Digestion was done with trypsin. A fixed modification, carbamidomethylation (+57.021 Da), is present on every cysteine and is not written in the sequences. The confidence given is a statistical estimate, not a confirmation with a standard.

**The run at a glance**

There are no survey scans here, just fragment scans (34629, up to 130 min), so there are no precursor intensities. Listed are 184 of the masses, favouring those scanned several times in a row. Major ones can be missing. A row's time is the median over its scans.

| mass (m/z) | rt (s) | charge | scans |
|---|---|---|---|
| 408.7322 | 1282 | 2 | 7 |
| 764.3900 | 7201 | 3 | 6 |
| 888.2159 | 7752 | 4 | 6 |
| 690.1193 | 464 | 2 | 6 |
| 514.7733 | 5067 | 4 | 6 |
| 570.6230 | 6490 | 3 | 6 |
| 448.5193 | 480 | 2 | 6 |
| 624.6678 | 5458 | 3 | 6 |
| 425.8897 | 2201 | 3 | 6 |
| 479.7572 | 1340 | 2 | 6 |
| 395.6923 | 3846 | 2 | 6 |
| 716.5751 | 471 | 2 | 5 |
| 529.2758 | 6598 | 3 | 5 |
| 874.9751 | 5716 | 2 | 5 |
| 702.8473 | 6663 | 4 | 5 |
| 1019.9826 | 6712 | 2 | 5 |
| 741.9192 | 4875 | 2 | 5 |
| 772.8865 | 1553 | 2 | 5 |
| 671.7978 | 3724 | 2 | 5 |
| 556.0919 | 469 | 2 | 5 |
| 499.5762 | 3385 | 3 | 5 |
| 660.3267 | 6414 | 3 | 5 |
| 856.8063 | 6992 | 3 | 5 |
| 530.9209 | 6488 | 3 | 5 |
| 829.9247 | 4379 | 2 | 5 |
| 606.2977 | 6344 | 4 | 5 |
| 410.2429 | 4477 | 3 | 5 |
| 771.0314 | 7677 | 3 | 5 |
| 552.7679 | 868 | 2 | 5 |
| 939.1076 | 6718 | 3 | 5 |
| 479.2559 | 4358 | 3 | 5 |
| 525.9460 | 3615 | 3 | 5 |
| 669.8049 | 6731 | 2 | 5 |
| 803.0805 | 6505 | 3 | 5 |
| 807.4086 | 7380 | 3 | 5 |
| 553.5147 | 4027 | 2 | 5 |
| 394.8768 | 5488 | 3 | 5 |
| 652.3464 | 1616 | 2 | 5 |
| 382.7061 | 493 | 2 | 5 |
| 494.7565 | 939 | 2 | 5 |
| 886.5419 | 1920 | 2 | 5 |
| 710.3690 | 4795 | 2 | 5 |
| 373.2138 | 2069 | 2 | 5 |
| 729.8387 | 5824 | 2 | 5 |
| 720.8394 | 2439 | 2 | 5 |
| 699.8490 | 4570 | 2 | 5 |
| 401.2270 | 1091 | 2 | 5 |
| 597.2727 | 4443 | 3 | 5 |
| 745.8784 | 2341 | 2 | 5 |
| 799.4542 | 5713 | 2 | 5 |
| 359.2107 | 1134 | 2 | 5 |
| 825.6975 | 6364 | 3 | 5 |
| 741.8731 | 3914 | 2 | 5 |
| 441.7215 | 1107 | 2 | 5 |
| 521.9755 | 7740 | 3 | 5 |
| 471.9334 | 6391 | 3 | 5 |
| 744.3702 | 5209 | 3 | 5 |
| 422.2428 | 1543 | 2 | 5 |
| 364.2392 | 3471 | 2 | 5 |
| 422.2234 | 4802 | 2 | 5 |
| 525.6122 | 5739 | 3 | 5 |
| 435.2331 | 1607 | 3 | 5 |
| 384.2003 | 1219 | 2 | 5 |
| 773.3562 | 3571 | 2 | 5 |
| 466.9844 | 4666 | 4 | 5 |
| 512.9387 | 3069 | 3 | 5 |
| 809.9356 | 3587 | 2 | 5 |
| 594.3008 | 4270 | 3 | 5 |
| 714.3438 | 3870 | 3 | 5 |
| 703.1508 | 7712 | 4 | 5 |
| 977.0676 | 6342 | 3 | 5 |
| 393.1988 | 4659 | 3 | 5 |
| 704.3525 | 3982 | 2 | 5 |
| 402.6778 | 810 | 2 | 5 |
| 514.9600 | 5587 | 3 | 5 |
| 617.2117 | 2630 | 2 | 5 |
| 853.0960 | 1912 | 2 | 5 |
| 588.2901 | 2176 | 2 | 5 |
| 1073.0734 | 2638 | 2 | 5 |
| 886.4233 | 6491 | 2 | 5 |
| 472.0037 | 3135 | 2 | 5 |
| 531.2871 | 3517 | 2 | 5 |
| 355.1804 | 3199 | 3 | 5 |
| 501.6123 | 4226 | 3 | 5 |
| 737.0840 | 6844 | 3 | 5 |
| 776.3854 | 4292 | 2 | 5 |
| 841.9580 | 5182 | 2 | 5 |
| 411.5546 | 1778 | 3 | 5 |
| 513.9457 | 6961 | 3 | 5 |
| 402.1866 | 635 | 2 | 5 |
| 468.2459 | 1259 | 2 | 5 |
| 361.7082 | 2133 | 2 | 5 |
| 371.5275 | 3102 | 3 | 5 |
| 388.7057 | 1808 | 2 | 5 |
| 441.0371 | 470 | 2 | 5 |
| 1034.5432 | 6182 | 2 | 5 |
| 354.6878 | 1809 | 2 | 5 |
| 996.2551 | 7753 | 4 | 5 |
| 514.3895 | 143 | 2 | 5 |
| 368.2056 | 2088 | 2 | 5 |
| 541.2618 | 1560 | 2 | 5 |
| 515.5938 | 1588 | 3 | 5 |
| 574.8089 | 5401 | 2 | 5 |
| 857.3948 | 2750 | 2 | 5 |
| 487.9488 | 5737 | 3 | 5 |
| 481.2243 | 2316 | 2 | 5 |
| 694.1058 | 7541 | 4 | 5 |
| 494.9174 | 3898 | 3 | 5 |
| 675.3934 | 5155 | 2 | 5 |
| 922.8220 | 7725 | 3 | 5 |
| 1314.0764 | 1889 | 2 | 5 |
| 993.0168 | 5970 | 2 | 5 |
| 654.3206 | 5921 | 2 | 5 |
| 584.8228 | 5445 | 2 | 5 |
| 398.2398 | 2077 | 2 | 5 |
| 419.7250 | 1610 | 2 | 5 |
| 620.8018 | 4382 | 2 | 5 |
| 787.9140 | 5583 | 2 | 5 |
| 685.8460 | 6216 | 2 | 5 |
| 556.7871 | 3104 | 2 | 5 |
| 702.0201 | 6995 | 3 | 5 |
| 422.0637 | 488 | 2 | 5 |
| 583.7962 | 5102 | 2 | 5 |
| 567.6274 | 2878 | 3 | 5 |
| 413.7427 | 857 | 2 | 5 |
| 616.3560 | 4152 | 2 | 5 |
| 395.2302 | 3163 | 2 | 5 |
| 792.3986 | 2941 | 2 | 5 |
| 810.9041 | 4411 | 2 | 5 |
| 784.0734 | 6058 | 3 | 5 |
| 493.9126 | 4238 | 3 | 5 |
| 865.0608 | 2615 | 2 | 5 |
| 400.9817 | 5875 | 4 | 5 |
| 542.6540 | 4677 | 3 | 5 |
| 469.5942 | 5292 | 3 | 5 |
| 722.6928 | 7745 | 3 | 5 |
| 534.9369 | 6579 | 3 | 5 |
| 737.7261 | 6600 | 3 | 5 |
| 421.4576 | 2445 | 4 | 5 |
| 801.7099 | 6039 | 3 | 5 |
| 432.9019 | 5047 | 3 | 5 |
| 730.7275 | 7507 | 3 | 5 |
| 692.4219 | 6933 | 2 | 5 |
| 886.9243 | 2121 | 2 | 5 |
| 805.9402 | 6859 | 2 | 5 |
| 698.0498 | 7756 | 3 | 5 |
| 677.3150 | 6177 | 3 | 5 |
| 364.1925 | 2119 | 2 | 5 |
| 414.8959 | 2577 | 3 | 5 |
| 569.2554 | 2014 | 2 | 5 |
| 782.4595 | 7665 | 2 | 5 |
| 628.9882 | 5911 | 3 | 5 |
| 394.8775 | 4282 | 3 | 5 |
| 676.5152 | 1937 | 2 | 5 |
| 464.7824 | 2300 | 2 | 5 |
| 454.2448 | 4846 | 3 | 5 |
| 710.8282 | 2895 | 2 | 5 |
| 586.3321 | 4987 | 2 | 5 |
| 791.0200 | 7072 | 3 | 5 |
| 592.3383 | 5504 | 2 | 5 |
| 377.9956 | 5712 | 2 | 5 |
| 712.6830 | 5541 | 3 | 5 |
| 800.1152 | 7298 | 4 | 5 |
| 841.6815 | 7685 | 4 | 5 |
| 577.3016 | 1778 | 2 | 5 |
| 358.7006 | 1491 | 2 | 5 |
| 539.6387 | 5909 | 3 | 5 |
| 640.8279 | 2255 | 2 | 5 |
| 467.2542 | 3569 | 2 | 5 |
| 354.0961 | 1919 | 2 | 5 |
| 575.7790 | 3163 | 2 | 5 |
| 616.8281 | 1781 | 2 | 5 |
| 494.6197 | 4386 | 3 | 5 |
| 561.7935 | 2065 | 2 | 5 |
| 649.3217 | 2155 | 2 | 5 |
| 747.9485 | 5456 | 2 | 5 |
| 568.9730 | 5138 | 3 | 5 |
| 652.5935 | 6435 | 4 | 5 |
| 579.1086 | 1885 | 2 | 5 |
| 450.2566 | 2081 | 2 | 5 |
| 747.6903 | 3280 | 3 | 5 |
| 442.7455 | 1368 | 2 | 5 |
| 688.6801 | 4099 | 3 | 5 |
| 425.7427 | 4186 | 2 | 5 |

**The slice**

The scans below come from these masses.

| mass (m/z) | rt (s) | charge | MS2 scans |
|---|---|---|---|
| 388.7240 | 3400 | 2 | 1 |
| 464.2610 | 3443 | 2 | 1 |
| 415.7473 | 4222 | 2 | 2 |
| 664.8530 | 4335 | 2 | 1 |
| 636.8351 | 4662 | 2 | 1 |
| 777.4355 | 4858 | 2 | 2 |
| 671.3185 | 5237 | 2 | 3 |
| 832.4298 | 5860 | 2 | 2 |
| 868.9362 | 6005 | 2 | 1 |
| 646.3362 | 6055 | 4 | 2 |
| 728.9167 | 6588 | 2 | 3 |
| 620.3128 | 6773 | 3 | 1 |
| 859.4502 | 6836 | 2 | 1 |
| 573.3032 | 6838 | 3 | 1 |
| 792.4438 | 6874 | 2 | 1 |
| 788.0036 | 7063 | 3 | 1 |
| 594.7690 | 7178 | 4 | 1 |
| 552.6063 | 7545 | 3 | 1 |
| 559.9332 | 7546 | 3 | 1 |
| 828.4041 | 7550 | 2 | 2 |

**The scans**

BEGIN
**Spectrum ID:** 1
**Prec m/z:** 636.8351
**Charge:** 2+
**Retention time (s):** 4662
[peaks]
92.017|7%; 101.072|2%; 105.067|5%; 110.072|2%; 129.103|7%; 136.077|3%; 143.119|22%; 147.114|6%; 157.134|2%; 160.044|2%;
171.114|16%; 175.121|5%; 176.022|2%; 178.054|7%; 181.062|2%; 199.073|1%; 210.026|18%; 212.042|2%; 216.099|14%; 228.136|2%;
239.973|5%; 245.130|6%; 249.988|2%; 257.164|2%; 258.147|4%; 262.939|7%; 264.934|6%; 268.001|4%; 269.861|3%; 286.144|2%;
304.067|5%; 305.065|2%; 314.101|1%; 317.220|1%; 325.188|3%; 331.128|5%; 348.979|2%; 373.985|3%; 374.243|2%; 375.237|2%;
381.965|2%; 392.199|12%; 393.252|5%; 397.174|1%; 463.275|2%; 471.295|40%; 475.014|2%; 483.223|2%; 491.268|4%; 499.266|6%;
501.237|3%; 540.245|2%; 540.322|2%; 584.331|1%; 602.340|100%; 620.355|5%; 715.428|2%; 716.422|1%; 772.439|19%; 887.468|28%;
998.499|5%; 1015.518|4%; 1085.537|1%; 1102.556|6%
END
Best hit: GLSQDGIMPGGLK (firm)
Ion assignments: y1 147.114; y3 317.220; y4 374.243; y5 471.295; y6 602.340; y7 715.428; y8 772.439; y9 887.468; y10 1015.518; y11 1102.556; b2 171.114; b3 258.147; b5 501.237; y1-H2O 129.103; y10-NH3 998.499; y10-H2O++ 499.266; y11-NH3 1085.537; b5-H2O 483.223; b6-H2O 540.245; a2 143.119; int SQ 216.099; int GGL 228.136; int DGI 286.144; int PGGL 325.188; int SQD 331.128; immonium Q 101.072

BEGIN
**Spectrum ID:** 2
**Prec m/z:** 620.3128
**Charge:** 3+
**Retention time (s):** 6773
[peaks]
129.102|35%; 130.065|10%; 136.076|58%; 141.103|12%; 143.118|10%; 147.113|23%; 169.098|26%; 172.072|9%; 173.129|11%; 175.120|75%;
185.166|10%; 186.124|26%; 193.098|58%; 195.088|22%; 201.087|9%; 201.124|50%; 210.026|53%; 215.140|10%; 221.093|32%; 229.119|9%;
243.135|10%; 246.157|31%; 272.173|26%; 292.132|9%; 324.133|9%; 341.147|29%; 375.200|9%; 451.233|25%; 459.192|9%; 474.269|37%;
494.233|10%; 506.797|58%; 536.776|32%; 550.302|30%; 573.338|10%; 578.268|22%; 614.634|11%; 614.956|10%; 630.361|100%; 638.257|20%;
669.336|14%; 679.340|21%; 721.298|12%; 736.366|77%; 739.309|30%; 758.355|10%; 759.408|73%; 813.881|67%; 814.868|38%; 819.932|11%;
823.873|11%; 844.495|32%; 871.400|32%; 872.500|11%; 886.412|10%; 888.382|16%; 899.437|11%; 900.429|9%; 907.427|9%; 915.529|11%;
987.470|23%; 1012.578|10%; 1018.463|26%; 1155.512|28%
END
Best hit: GYASHEKDVLEGVVEAR (firm)
Ion assignments: y1 175.120; y2 246.157; y3 375.200; y4 474.269; y5 573.338; y6 630.361; y7 759.408; y8 872.500; y15++ 819.932; b2 221.093; b3 292.132; b8 888.382; b9 987.470; b9++ 494.233; a2 193.098; parent-NH3+++ 614.634; immonium Y 136.076

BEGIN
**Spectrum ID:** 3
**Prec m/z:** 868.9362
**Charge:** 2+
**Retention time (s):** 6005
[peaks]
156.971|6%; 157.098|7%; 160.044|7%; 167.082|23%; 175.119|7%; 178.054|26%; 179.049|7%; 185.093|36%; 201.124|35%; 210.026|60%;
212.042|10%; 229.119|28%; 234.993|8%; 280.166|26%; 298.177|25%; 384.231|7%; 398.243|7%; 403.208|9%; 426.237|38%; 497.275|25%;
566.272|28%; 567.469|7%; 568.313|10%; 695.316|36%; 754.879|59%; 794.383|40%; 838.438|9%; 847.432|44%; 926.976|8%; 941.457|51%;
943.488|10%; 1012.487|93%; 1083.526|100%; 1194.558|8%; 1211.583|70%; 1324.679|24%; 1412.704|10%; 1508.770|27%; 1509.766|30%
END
Best hit: VEPSLQAAFVEYGGNR (firm)
Ion assignments: y1 175.119; y4 403.208; y5 566.272; y6 695.316; y7 794.383; y8 941.457; y9 1012.487; y10 1083.526; y11 1211.583; y12 1324.679; y14 1508.770; y14++ 754.879; b2 229.119; b9 943.488; y11-NH3 1194.558; a2 201.124; a3 298.177; int PS-CO 157.098; int PS-H2O 167.082; int PS 185.093; int PSLQ 426.237; int PSLQA 497.275; int PSLQAA 568.313; y14 13C 1509.766

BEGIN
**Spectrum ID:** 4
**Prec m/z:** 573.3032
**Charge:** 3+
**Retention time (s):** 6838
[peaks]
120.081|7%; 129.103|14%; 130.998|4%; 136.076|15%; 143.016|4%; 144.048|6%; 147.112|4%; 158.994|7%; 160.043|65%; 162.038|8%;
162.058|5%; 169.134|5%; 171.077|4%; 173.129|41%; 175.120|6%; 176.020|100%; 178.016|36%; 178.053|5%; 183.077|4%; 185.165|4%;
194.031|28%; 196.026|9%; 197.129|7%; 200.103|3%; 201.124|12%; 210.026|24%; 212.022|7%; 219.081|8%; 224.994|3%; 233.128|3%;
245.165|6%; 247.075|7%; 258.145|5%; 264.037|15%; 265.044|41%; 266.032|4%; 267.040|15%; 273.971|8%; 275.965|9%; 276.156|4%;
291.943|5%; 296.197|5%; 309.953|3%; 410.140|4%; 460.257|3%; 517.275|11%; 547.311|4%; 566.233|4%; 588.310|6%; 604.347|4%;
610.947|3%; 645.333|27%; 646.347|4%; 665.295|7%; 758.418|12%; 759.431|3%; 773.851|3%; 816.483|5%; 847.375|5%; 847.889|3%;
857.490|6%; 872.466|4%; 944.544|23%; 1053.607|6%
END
Best hit: DMYVGVPVVIGAGGVER (firm)
Ion assignments: y1 175.120; y4 460.257; y5 517.275; y6 588.310; y7 645.333; y8 758.418; y9 857.490; y11 1053.607; b2 247.075; b3 410.140; b5 566.233; b6 665.295; a2 219.081; immonium Y 136.076
Further peaks fit a co-eluting peptide: TVGAGIVASIKE (2+, m/z 572.83): b2 201.124; b3 258.145; y2 276.156; y5 547.311; y8 816.483; y10 944.544

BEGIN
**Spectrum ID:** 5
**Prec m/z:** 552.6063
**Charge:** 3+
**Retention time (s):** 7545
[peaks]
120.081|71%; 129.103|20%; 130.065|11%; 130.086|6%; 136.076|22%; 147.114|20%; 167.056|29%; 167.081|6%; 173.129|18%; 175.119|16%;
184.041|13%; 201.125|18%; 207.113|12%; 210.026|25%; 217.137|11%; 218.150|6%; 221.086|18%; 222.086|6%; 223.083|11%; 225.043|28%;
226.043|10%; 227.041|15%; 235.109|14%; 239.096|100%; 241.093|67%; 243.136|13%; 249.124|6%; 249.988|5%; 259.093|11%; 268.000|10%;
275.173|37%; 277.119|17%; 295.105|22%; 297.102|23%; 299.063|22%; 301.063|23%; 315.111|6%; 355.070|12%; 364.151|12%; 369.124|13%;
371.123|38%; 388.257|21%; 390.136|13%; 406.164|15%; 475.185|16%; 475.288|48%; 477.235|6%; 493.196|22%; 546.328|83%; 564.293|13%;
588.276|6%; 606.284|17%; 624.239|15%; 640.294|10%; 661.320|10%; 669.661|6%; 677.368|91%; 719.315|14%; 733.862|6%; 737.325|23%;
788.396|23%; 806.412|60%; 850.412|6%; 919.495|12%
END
Best hit: ISFEEMLEMASLGAK (firm)
Ion assignments: y1 147.114; y2 218.150; y3 275.173; y4 388.257; y5 475.288; y6 546.328; y7 677.368; y8 806.412; y9 919.495; b2 201.125; b4 477.235; b5 606.284; b6 737.325; b7 850.412; y1-H2O 129.103; y1-NH3 130.086; y8-H2O 788.396; b5-H2O 588.276; b6-H2O 719.315; a2 173.129; int SF-CO 207.113; int SF 235.109; int LE 243.136; int FE-CO 249.124; int EE 259.093; int FE 277.119; int SFE 364.151; int EEM 390.136; int FEE 406.164; int SFEE 493.196; immonium F 120.081

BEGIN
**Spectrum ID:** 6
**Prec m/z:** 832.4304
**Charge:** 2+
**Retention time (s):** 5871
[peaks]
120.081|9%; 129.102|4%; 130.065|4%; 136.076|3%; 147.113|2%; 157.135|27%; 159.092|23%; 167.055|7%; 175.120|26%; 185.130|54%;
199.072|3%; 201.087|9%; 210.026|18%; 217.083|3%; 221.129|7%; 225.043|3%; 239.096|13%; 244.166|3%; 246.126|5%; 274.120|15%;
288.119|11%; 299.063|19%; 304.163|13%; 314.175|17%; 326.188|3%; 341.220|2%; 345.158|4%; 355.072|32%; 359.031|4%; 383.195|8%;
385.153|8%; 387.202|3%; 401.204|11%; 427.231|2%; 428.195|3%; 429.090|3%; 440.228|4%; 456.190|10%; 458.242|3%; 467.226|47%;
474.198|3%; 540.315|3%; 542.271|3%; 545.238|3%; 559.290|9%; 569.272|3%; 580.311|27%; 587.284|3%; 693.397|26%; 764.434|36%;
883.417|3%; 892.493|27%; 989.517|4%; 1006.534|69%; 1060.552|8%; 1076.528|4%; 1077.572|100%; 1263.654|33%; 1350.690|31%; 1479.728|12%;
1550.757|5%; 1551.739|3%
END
Best hit: IAESWANQALIYER (good)
Ion assignments: y1 175.120; y2 304.163; y3 467.226; y4 580.311; y5 693.397; y6 764.434; y7 892.493; y8 1006.534; y9 1077.572; y10 1263.654; y11 1350.690; y12 1479.728; y13 1550.757; b2 185.130; b3 314.175; b4 401.204; b5 587.284; y8-NH3 989.517; y9-NH3 1060.552; b4-H2O 383.195; b5-H2O 569.272; a2 157.135; a5 559.290; int ES-H2O 199.072; int AE 201.087; int ES 217.083; int SW-CO 246.126; int SW 274.120; int AES 288.119; int SWA 345.158; int NQAL 427.231; int AESW 474.198; immonium Y 136.076; immonium W 159.092

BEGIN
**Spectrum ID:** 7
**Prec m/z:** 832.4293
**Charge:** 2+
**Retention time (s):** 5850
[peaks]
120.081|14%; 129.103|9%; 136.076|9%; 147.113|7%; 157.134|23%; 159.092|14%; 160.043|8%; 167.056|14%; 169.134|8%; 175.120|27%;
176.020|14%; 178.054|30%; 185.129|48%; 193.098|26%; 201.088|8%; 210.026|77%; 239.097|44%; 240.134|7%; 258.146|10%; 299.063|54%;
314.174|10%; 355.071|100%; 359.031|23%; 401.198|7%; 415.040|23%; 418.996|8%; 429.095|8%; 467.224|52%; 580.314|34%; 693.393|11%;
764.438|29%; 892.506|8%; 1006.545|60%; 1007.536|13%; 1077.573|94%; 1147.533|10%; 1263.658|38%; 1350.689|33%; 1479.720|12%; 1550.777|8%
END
Same precursor as scan 6 and at about the same time. Shared peaks include that scan's y6, y7, y8, y9, y10, y11, y12 and y13.
Best hit: IAESWANQALIYER (firm)
Ion assignments: y1 175.120; y3 467.224; y4 580.314; y5 693.393; y6 764.438; y7 892.506; y8 1006.545; y9 1077.573; y10 1263.658; y11 1350.689; y12 1479.720; y13 1550.777; b2 185.129; b3 314.174; b4 401.198; a2 157.134; int AE 201.088; immonium Y 136.076; immonium W 159.092

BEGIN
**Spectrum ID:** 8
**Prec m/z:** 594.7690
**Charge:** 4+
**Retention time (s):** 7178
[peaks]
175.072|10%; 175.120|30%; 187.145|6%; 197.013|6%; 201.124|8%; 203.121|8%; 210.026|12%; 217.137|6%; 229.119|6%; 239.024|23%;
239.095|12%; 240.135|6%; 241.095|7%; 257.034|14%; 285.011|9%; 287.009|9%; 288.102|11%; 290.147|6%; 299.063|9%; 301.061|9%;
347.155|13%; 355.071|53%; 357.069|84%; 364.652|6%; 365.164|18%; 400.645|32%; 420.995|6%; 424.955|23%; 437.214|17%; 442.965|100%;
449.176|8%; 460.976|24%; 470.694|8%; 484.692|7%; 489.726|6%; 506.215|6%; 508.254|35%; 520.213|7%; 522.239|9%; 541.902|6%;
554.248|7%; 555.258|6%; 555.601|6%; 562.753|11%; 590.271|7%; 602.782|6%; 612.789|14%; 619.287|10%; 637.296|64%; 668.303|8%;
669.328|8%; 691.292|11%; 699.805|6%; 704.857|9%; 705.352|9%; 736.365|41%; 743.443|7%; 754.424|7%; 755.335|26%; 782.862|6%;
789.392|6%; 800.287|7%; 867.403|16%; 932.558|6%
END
Best hit: no confident match

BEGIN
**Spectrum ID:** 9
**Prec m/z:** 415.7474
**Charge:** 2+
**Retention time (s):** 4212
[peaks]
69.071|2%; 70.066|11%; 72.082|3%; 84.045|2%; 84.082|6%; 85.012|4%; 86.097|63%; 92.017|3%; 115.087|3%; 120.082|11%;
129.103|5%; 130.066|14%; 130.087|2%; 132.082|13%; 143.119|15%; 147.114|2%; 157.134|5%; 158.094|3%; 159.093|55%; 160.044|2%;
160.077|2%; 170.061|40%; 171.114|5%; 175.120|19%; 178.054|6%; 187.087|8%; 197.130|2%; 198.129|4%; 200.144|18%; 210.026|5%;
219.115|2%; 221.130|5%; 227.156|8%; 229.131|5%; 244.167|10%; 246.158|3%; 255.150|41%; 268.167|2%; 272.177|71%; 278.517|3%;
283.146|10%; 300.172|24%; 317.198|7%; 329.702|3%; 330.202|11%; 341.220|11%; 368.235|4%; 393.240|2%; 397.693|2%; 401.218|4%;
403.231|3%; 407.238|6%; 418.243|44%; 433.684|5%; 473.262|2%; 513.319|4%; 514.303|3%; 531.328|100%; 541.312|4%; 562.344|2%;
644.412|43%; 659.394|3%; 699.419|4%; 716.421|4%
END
Best hit: WLITAAR (firm)
Ion assignments: y1 175.120; y2 246.158; y3 317.198; y4 418.243; y5 531.328; y6 644.412; b2 300.172; b4 514.303; y1-NH3 158.094; y2-NH3 229.131; y4-NH3 401.218; y5-H2O 513.319; a2 272.177; parent-NH3++ 407.238; immonium L/I 86.097; immonium W 159.093

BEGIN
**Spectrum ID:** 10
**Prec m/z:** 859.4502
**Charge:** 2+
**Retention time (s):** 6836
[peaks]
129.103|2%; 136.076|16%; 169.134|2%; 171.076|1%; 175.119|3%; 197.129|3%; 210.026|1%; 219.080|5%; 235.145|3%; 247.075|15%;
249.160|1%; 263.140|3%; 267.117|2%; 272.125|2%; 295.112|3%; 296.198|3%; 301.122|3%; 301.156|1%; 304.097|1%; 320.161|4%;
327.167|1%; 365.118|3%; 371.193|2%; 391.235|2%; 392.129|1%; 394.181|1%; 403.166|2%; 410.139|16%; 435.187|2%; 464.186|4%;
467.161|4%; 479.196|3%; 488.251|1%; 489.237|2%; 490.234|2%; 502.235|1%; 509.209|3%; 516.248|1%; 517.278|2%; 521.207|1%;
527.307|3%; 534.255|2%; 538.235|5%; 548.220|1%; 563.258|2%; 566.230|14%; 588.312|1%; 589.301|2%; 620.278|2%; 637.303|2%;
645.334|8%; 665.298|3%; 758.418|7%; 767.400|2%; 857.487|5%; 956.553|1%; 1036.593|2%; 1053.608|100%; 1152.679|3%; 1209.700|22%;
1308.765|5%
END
Same neutral mass as scan 4, at another charge and at about the same time. Recurring here: that scan's b6, y1, y5, y6, y7, y8, y9 and y11.
Best hit: DMYVGVPVVIGAGGVER (firm)
Ion assignments: y1 175.119; y5 517.278; y6 588.312; y7 645.334; y8 758.418; y9 857.487; y10 956.553; y11 1053.608; y11++ 527.307; y12 1152.679; y13 1209.700; y14 1308.765; b2 247.075; b3 410.139; b4 509.209; b5 566.230; b6 665.298; b3-H2O 392.129; b5-H2O 548.220; a2 219.080; a5 538.235; a6 637.303; int VP-CO 169.134; int VP 197.129; int YV-CO 235.145; int YV 263.140; int MY-CO 267.117; int MY 295.112; int VPV 296.198; int YVG 320.161; int MYV 394.181; immonium Y 136.076

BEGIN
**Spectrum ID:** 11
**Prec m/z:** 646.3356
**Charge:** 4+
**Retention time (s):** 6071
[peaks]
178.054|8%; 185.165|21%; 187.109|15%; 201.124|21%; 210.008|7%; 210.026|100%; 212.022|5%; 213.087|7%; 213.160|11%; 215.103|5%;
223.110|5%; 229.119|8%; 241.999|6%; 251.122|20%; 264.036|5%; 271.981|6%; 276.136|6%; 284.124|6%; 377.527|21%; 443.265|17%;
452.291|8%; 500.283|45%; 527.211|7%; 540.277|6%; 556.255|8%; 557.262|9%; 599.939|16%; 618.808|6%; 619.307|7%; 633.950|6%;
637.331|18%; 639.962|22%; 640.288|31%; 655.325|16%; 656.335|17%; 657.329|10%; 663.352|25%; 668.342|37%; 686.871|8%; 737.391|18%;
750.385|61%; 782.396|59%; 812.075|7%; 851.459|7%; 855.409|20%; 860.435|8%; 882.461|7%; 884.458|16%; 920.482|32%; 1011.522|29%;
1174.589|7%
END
Best hit: ANKDNKGPQAPDVIDVGLSYGPQAK (good)
Ion assignments: y4 443.265; y5 500.283; y6 663.352; y7 750.385; y9 920.482; b12++ 618.808; b13++ 668.342; b15++ 782.396; b17++ 860.435; y2-NH3 201.124; b23-NH3++ 1174.589; int APD 284.124; b12++ 13C 619.307

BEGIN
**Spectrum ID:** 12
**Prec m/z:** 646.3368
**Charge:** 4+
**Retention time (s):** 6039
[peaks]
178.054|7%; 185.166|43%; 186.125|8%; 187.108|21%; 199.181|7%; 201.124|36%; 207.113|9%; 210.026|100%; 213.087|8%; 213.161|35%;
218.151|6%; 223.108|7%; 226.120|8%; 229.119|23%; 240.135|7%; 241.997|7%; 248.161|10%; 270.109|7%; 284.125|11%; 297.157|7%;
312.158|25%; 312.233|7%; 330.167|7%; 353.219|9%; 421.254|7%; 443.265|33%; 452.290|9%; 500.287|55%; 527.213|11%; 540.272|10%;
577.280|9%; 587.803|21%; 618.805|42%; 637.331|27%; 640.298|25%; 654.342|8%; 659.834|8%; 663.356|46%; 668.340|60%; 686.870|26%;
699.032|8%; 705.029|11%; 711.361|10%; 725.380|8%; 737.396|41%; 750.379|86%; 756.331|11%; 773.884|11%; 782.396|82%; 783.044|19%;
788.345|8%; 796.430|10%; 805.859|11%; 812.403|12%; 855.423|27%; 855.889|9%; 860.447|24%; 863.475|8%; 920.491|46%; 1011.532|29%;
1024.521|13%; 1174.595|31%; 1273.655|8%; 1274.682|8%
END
Same precursor as scan 11. Recurring here: scan 11's b13++, b15++, b17++, y4, y5, y6, y7 and y9.
Best hit: ANKDNKGPQAPDVIDVGLSYGPQAK (good)
Ion assignments: y2 218.151; y4 443.265; y5 500.287; y6 663.356; y7 750.379; y8 863.475; y9 920.491; b10 1024.521; b12++ 618.805; b13++ 668.340; b15++ 782.396; b17++ 860.447; y2-NH3 201.124; y20-H2O++ 1011.532; b3-NH3 297.157; b13-NH3++ 659.834; b15-NH3++ 773.884; b23-NH3++ 1174.595; int VI-CO 185.166; int KG 186.125; int PD 213.087; int VI 213.161; int PQ 226.120; int ID 229.119; int APD 284.125; int PDV 312.158; int PDVID 540.272

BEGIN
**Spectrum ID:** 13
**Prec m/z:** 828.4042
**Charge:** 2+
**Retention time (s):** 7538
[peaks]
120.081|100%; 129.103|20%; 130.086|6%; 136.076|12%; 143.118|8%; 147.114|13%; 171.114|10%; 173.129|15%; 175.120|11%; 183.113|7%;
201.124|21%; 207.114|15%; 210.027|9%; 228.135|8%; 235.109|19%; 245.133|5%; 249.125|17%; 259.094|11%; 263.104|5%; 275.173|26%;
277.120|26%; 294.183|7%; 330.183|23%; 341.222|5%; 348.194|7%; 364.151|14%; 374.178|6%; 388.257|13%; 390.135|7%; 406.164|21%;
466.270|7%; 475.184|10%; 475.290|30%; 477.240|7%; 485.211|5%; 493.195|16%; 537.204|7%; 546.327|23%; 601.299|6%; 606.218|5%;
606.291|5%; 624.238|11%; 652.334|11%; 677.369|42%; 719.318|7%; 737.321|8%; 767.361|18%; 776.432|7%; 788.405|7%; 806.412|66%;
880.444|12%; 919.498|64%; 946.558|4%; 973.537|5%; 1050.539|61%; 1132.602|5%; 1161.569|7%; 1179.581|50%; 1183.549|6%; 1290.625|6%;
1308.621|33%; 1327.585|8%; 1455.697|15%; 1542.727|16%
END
The same neutral mass as scan 5, at another charge and at about the same time. Shared peaks include scan 5's y1, y3, y4, y5, y6, y7, y8 and y9.
Best hit: ISFEEMLEMASLGAK (firm)
Ion assignments: y1 147.114; y3 275.173; y4 388.257; y5 475.290; y6 546.327; y7 677.369; y8 806.412; y9 919.498; y10 1050.539; y11 1179.581; y12 1308.621; y13 1455.697; y14 1542.727; b2 201.124; b3 348.194; b4 477.240; b6 737.321; y1-H2O 129.103; y1-NH3 130.086; y8-H2O 788.405; y11-H2O 1161.569; y12-H2O 1290.625; b2-H2O 183.113; b3-H2O 330.183; b6-H2O 719.318; a2 173.129; int LG-CO 143.118; int LG 171.114; int SF-CO 207.114; int SF 235.109; int ML 245.133; int FE-CO 249.125; int EE 259.094; int FE 277.120; int SFE 364.151; int EML 374.178; int EEM 390.135; int FEE 406.164; int SFEE 493.195; int FEEM 537.204; immonium F 120.081

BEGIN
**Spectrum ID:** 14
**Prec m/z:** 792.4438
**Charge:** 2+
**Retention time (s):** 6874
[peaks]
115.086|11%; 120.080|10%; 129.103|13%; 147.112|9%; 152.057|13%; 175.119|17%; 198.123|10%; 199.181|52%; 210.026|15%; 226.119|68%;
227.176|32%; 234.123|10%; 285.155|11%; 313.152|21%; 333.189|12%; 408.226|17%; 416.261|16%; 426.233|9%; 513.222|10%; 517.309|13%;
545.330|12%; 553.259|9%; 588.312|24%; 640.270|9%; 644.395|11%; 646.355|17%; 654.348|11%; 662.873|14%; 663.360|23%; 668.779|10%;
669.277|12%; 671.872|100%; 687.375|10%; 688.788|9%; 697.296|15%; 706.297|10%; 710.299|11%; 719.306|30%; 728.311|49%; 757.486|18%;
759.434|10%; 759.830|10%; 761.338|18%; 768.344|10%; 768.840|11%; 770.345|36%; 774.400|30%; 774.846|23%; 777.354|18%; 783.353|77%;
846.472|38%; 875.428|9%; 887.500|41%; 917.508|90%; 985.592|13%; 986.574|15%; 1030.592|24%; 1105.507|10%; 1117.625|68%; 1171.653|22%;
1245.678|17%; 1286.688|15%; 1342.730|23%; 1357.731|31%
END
Best hit: AGLPQSIASLEALTGR (firm)
Ion assignments: y1 175.119; y3 333.189; y5 517.309; y6 646.355; y7 759.434; y8 846.472; y9 917.508; y10 1030.592; y11 1117.625; y12 1245.678; y13 1342.730; y13++ 671.872; y13-H2O++ 662.873; y13-NH3++ 663.360; int PQS 313.152; int LPQS 426.233

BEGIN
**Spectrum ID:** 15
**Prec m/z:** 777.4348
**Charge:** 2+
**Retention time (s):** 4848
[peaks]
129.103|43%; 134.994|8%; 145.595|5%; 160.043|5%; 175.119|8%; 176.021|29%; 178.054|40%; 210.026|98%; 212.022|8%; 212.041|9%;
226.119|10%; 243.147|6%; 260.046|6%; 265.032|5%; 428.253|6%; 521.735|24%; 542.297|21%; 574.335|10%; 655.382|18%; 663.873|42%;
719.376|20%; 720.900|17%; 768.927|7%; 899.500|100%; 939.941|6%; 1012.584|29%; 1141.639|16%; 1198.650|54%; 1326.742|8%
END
Best hit: INKGELPLDQLGTR (firm)
Ion assignments: y1 175.119; y5 574.335; y8 899.500; y9 1012.584; y10 1141.639; y11 1198.650; y12 1326.742; y12++ 663.873; y13++ 720.900; b5 542.297; b6 655.382; parent-NH3++ 768.927; int NK 243.147; int KGEL 428.253

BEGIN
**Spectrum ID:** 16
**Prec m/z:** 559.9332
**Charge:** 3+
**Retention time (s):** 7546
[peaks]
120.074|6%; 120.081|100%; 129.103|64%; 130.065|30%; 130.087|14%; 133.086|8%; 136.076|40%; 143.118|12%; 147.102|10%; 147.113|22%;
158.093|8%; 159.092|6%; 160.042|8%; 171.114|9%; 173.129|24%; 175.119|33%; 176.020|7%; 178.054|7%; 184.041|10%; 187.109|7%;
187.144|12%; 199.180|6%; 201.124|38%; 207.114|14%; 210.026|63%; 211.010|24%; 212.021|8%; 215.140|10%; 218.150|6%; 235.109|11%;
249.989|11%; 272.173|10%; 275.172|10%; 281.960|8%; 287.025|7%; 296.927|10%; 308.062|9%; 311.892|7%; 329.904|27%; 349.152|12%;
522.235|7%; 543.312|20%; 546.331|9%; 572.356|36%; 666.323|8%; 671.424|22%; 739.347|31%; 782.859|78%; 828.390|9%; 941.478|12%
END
Against scan 5, this peptide measures about 21.98 Da heavier. Recurring here: scan 5's b2, y1, y2, y3 and y6. Moved by the same mass: that scan's y8 to 828.390, y9 to 941.478.
Best hit: ISFEEMLEMASLGAK, carrying a sodium ion in place of a proton (+21.982 Da) at an undetermined site (good)
Ion assignments: y1 147.113; y2 218.150; y3 275.172; y6 546.331; y8 828.390; y9 941.478; y13++ 739.347; y14++ 782.859; b2 201.124; y1-H2O 129.103; y1-NH3 130.087; a2 173.129; immonium F 120.081

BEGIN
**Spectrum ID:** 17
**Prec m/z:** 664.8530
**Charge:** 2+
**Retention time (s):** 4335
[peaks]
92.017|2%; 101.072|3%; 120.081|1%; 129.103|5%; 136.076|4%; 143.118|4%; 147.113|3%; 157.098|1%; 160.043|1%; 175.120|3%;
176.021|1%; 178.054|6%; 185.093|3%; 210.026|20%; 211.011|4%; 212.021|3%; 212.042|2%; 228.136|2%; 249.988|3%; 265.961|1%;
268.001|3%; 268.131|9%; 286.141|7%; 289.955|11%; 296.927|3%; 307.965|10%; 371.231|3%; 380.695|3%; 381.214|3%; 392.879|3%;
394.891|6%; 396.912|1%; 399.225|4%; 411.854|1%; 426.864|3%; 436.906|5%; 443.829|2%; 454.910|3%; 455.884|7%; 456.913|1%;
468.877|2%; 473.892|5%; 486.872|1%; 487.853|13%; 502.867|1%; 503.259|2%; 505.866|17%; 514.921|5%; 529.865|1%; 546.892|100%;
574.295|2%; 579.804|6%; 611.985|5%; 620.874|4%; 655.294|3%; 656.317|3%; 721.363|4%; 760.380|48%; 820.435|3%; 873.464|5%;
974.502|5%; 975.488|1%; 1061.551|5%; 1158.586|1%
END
Best hit: GLPSTLPTVQCR (firm)
Ion assignments: y1 175.120; y6 760.380; y6++ 380.695; y7 873.464; y8 974.502; y9 1061.551; y10 1158.586; y10++ 579.804; a2 143.118; immonium Q 101.072
Further peaks fit a co-eluting peptide: SEYEVFAGPSSR (2+, m/z 664.81): y5 503.259; y6 574.295; y7 721.363; y8 820.435

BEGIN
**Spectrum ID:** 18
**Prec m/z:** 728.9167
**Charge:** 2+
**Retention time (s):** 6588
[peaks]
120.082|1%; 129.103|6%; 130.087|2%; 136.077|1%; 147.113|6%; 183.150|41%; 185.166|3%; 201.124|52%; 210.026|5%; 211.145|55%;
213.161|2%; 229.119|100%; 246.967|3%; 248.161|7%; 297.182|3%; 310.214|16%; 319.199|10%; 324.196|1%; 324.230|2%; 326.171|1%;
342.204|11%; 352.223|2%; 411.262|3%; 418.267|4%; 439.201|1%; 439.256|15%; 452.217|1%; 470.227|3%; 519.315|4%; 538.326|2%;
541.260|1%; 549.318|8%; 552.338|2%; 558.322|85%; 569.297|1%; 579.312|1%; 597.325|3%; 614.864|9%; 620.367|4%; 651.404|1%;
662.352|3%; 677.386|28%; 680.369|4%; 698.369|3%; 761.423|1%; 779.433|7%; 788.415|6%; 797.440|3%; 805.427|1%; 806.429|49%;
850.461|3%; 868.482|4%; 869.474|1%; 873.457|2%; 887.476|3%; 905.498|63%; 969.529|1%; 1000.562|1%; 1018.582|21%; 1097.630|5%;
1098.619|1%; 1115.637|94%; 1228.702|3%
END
Best hit: DLLPLVEGTTVATK (firm)
Ion assignments: y1 147.113; y2 248.161; y3 319.199; y4 418.267; y5 519.315; y6 620.367; y7 677.386; y8 806.429; y9 905.498; y10 1018.582; y11 1115.637; y11++ 558.322; y12++ 614.864; b2 229.119; b3 342.204; b4 439.256; b5 552.338; b6 651.404; y1-H2O 129.103; y1-NH3 130.087; y8-H2O 788.415; y11-H2O 1097.630; y11-NH3 1098.619; y11-H2O++ 549.318; b3-H2O 324.196; a2 201.124; a4 411.262; int LP-CO 183.150; int LV-CO 185.166; int LP 211.145; int LV 213.161; int PLV 310.214; int LLP 324.230; int PLVEGT 597.325

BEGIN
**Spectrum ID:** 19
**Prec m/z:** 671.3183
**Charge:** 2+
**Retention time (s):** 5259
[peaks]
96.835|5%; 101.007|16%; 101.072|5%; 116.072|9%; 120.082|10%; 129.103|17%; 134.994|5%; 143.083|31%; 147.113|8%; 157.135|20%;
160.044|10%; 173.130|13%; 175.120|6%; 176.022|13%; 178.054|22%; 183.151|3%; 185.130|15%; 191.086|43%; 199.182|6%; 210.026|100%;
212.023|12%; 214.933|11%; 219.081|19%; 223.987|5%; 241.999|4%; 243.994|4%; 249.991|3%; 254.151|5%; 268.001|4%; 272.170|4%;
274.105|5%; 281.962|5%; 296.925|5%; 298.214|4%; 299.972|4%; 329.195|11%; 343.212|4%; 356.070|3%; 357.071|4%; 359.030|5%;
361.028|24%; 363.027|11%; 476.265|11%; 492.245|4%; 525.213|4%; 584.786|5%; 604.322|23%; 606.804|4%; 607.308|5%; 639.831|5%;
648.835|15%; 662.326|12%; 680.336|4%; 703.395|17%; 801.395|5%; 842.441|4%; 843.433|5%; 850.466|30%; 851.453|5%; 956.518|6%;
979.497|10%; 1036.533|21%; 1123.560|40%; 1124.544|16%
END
Best hit: SMSGEFVQFGPR (firm)
Ion assignments: y1 175.120; y2 272.170; y3 329.195; y4 476.265; y5 604.322; y6 703.395; y7 850.466; y8 979.497; y9 1036.533; y10 1123.560; b2 219.081; a2 191.086; parent-H2O++ 662.326; int SGE 274.105; immonium Q 101.072; immonium F 120.082

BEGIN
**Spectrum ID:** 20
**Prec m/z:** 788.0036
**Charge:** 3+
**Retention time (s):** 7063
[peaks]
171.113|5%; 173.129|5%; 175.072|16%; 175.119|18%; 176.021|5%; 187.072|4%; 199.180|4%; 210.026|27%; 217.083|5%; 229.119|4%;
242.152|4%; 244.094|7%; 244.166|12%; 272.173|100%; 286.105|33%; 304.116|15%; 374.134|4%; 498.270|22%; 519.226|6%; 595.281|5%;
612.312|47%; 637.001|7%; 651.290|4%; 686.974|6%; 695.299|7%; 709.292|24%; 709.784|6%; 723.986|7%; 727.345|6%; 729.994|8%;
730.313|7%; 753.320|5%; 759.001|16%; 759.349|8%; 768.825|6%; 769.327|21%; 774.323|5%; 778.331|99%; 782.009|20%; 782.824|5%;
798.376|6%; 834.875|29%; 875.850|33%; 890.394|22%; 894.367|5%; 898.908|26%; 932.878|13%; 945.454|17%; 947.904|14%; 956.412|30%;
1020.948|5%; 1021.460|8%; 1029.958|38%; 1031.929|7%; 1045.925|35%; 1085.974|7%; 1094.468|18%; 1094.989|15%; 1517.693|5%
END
Best hit: unassigned

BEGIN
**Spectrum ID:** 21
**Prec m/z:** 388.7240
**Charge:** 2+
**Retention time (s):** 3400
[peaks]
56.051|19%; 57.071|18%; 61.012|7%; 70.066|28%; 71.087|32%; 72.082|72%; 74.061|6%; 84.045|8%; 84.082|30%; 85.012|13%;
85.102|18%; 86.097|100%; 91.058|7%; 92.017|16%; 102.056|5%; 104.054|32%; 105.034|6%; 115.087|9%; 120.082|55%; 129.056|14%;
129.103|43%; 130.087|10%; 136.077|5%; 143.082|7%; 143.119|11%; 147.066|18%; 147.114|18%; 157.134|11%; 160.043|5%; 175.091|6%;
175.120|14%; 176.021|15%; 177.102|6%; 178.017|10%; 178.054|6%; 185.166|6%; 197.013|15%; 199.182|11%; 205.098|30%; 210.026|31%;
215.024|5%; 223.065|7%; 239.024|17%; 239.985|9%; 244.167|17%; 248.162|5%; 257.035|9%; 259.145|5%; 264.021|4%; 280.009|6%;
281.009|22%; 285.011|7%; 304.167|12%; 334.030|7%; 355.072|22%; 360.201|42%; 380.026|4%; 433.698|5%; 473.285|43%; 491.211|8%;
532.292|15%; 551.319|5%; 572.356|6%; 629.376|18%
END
Best hit: FGVLGAGR (firm)
Ion assignments: y1 175.120; y4 360.201; y5 473.285; y6 572.356; y7 629.376; b2 205.098; b3 304.167; a2 177.102; immonium V 72.082; immonium L/I 86.097; immonium F 120.082

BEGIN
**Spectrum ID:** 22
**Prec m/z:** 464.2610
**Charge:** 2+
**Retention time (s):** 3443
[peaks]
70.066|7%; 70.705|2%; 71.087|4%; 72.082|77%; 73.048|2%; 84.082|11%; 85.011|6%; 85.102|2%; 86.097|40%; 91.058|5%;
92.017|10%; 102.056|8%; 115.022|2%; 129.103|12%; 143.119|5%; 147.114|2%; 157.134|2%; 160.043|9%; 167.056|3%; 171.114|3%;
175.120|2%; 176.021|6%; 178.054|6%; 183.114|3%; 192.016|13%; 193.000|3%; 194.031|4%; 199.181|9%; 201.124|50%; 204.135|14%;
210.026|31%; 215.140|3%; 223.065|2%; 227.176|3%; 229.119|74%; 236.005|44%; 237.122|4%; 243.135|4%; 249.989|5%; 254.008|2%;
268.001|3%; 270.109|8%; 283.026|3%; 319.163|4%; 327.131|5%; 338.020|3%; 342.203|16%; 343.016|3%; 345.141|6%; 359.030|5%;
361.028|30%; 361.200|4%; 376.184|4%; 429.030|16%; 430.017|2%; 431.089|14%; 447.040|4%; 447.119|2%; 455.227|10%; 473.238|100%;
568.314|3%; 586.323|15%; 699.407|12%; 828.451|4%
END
Best hit: VEIIPGDGK (firm)
Ion assignments: y1 147.114; y2 204.135; y3 319.163; y4 376.184; y5 473.238; y5++ 237.122; y6 586.323; y7 699.407; y8 828.451; b2 229.119; b3 342.203; y1-H2O 129.103; y5-H2O 455.227; y6-H2O 568.314; a2 201.124; int II-CO 199.181; int EI-CO 215.140; int II 227.176; int EI 243.135; int PGD 270.109; int PGDG 327.131; immonium P 70.066; immonium V 72.082; immonium K-NH3 84.082; immonium L/I 86.097; immonium E 102.056

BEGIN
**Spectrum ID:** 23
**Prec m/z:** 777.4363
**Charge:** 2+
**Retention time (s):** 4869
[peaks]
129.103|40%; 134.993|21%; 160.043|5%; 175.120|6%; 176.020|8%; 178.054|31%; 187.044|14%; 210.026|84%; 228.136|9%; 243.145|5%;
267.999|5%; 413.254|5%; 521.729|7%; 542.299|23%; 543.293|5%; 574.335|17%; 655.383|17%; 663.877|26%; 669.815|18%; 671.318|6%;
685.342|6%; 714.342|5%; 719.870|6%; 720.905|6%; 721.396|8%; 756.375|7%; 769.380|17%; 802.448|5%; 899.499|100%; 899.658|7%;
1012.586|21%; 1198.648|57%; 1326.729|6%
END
The same precursor as scan 15 and at about the same time. The peaks in common include that scan's b6, y1, y5, y8, y9, y11, y12++ and y13++.
Best hit: INKGELPLDQLGTR (firm)
Ion assignments: y1 175.120; y5 574.335; y7 802.448; y8 899.499; y9 1012.586; y11 1198.648; y12++ 663.877; y13++ 720.905; b2 228.136; b4 413.254; b5 542.299; b6 655.383; int NK 243.145

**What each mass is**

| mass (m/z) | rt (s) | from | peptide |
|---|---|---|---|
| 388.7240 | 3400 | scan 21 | FGVLGAGR |
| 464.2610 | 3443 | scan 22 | VEIIPGDGK |
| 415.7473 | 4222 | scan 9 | WLITAAR |
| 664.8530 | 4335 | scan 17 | GLPSTLPTVQCR |
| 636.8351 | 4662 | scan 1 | GLSQDGIMPGGLK |
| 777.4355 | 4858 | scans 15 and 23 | INKGELPLDQLGTR |
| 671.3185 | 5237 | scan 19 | SMSGEFVQFGPR |
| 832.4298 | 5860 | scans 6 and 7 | IAESWANQALIYER |
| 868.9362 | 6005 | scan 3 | VEPSLQAAFVEYGGNR |
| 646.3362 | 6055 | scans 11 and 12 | ANKDNKGPQAPDVIDVGLSYGPQAK |
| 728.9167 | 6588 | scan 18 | DLLPLVEGTTVATK |
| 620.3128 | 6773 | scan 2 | GYASHEKDVLEGVVEAR |
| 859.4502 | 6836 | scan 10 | DMYVGVPVVIGAGGVER |
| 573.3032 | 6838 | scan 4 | DMYVGVPVVIGAGGVER |
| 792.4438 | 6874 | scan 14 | AGLPQSIASLEALTGR |
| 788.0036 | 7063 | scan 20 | not assigned |
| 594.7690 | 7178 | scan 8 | not assigned |
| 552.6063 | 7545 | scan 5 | ISFEEMLEMASLGAK |
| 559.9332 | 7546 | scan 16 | ISFEEMLEMASLGAK with a sodium ion in place of a proton (+21.982 Da) (unlocalised) |
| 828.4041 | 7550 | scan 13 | ISFEEMLEMASLGAK |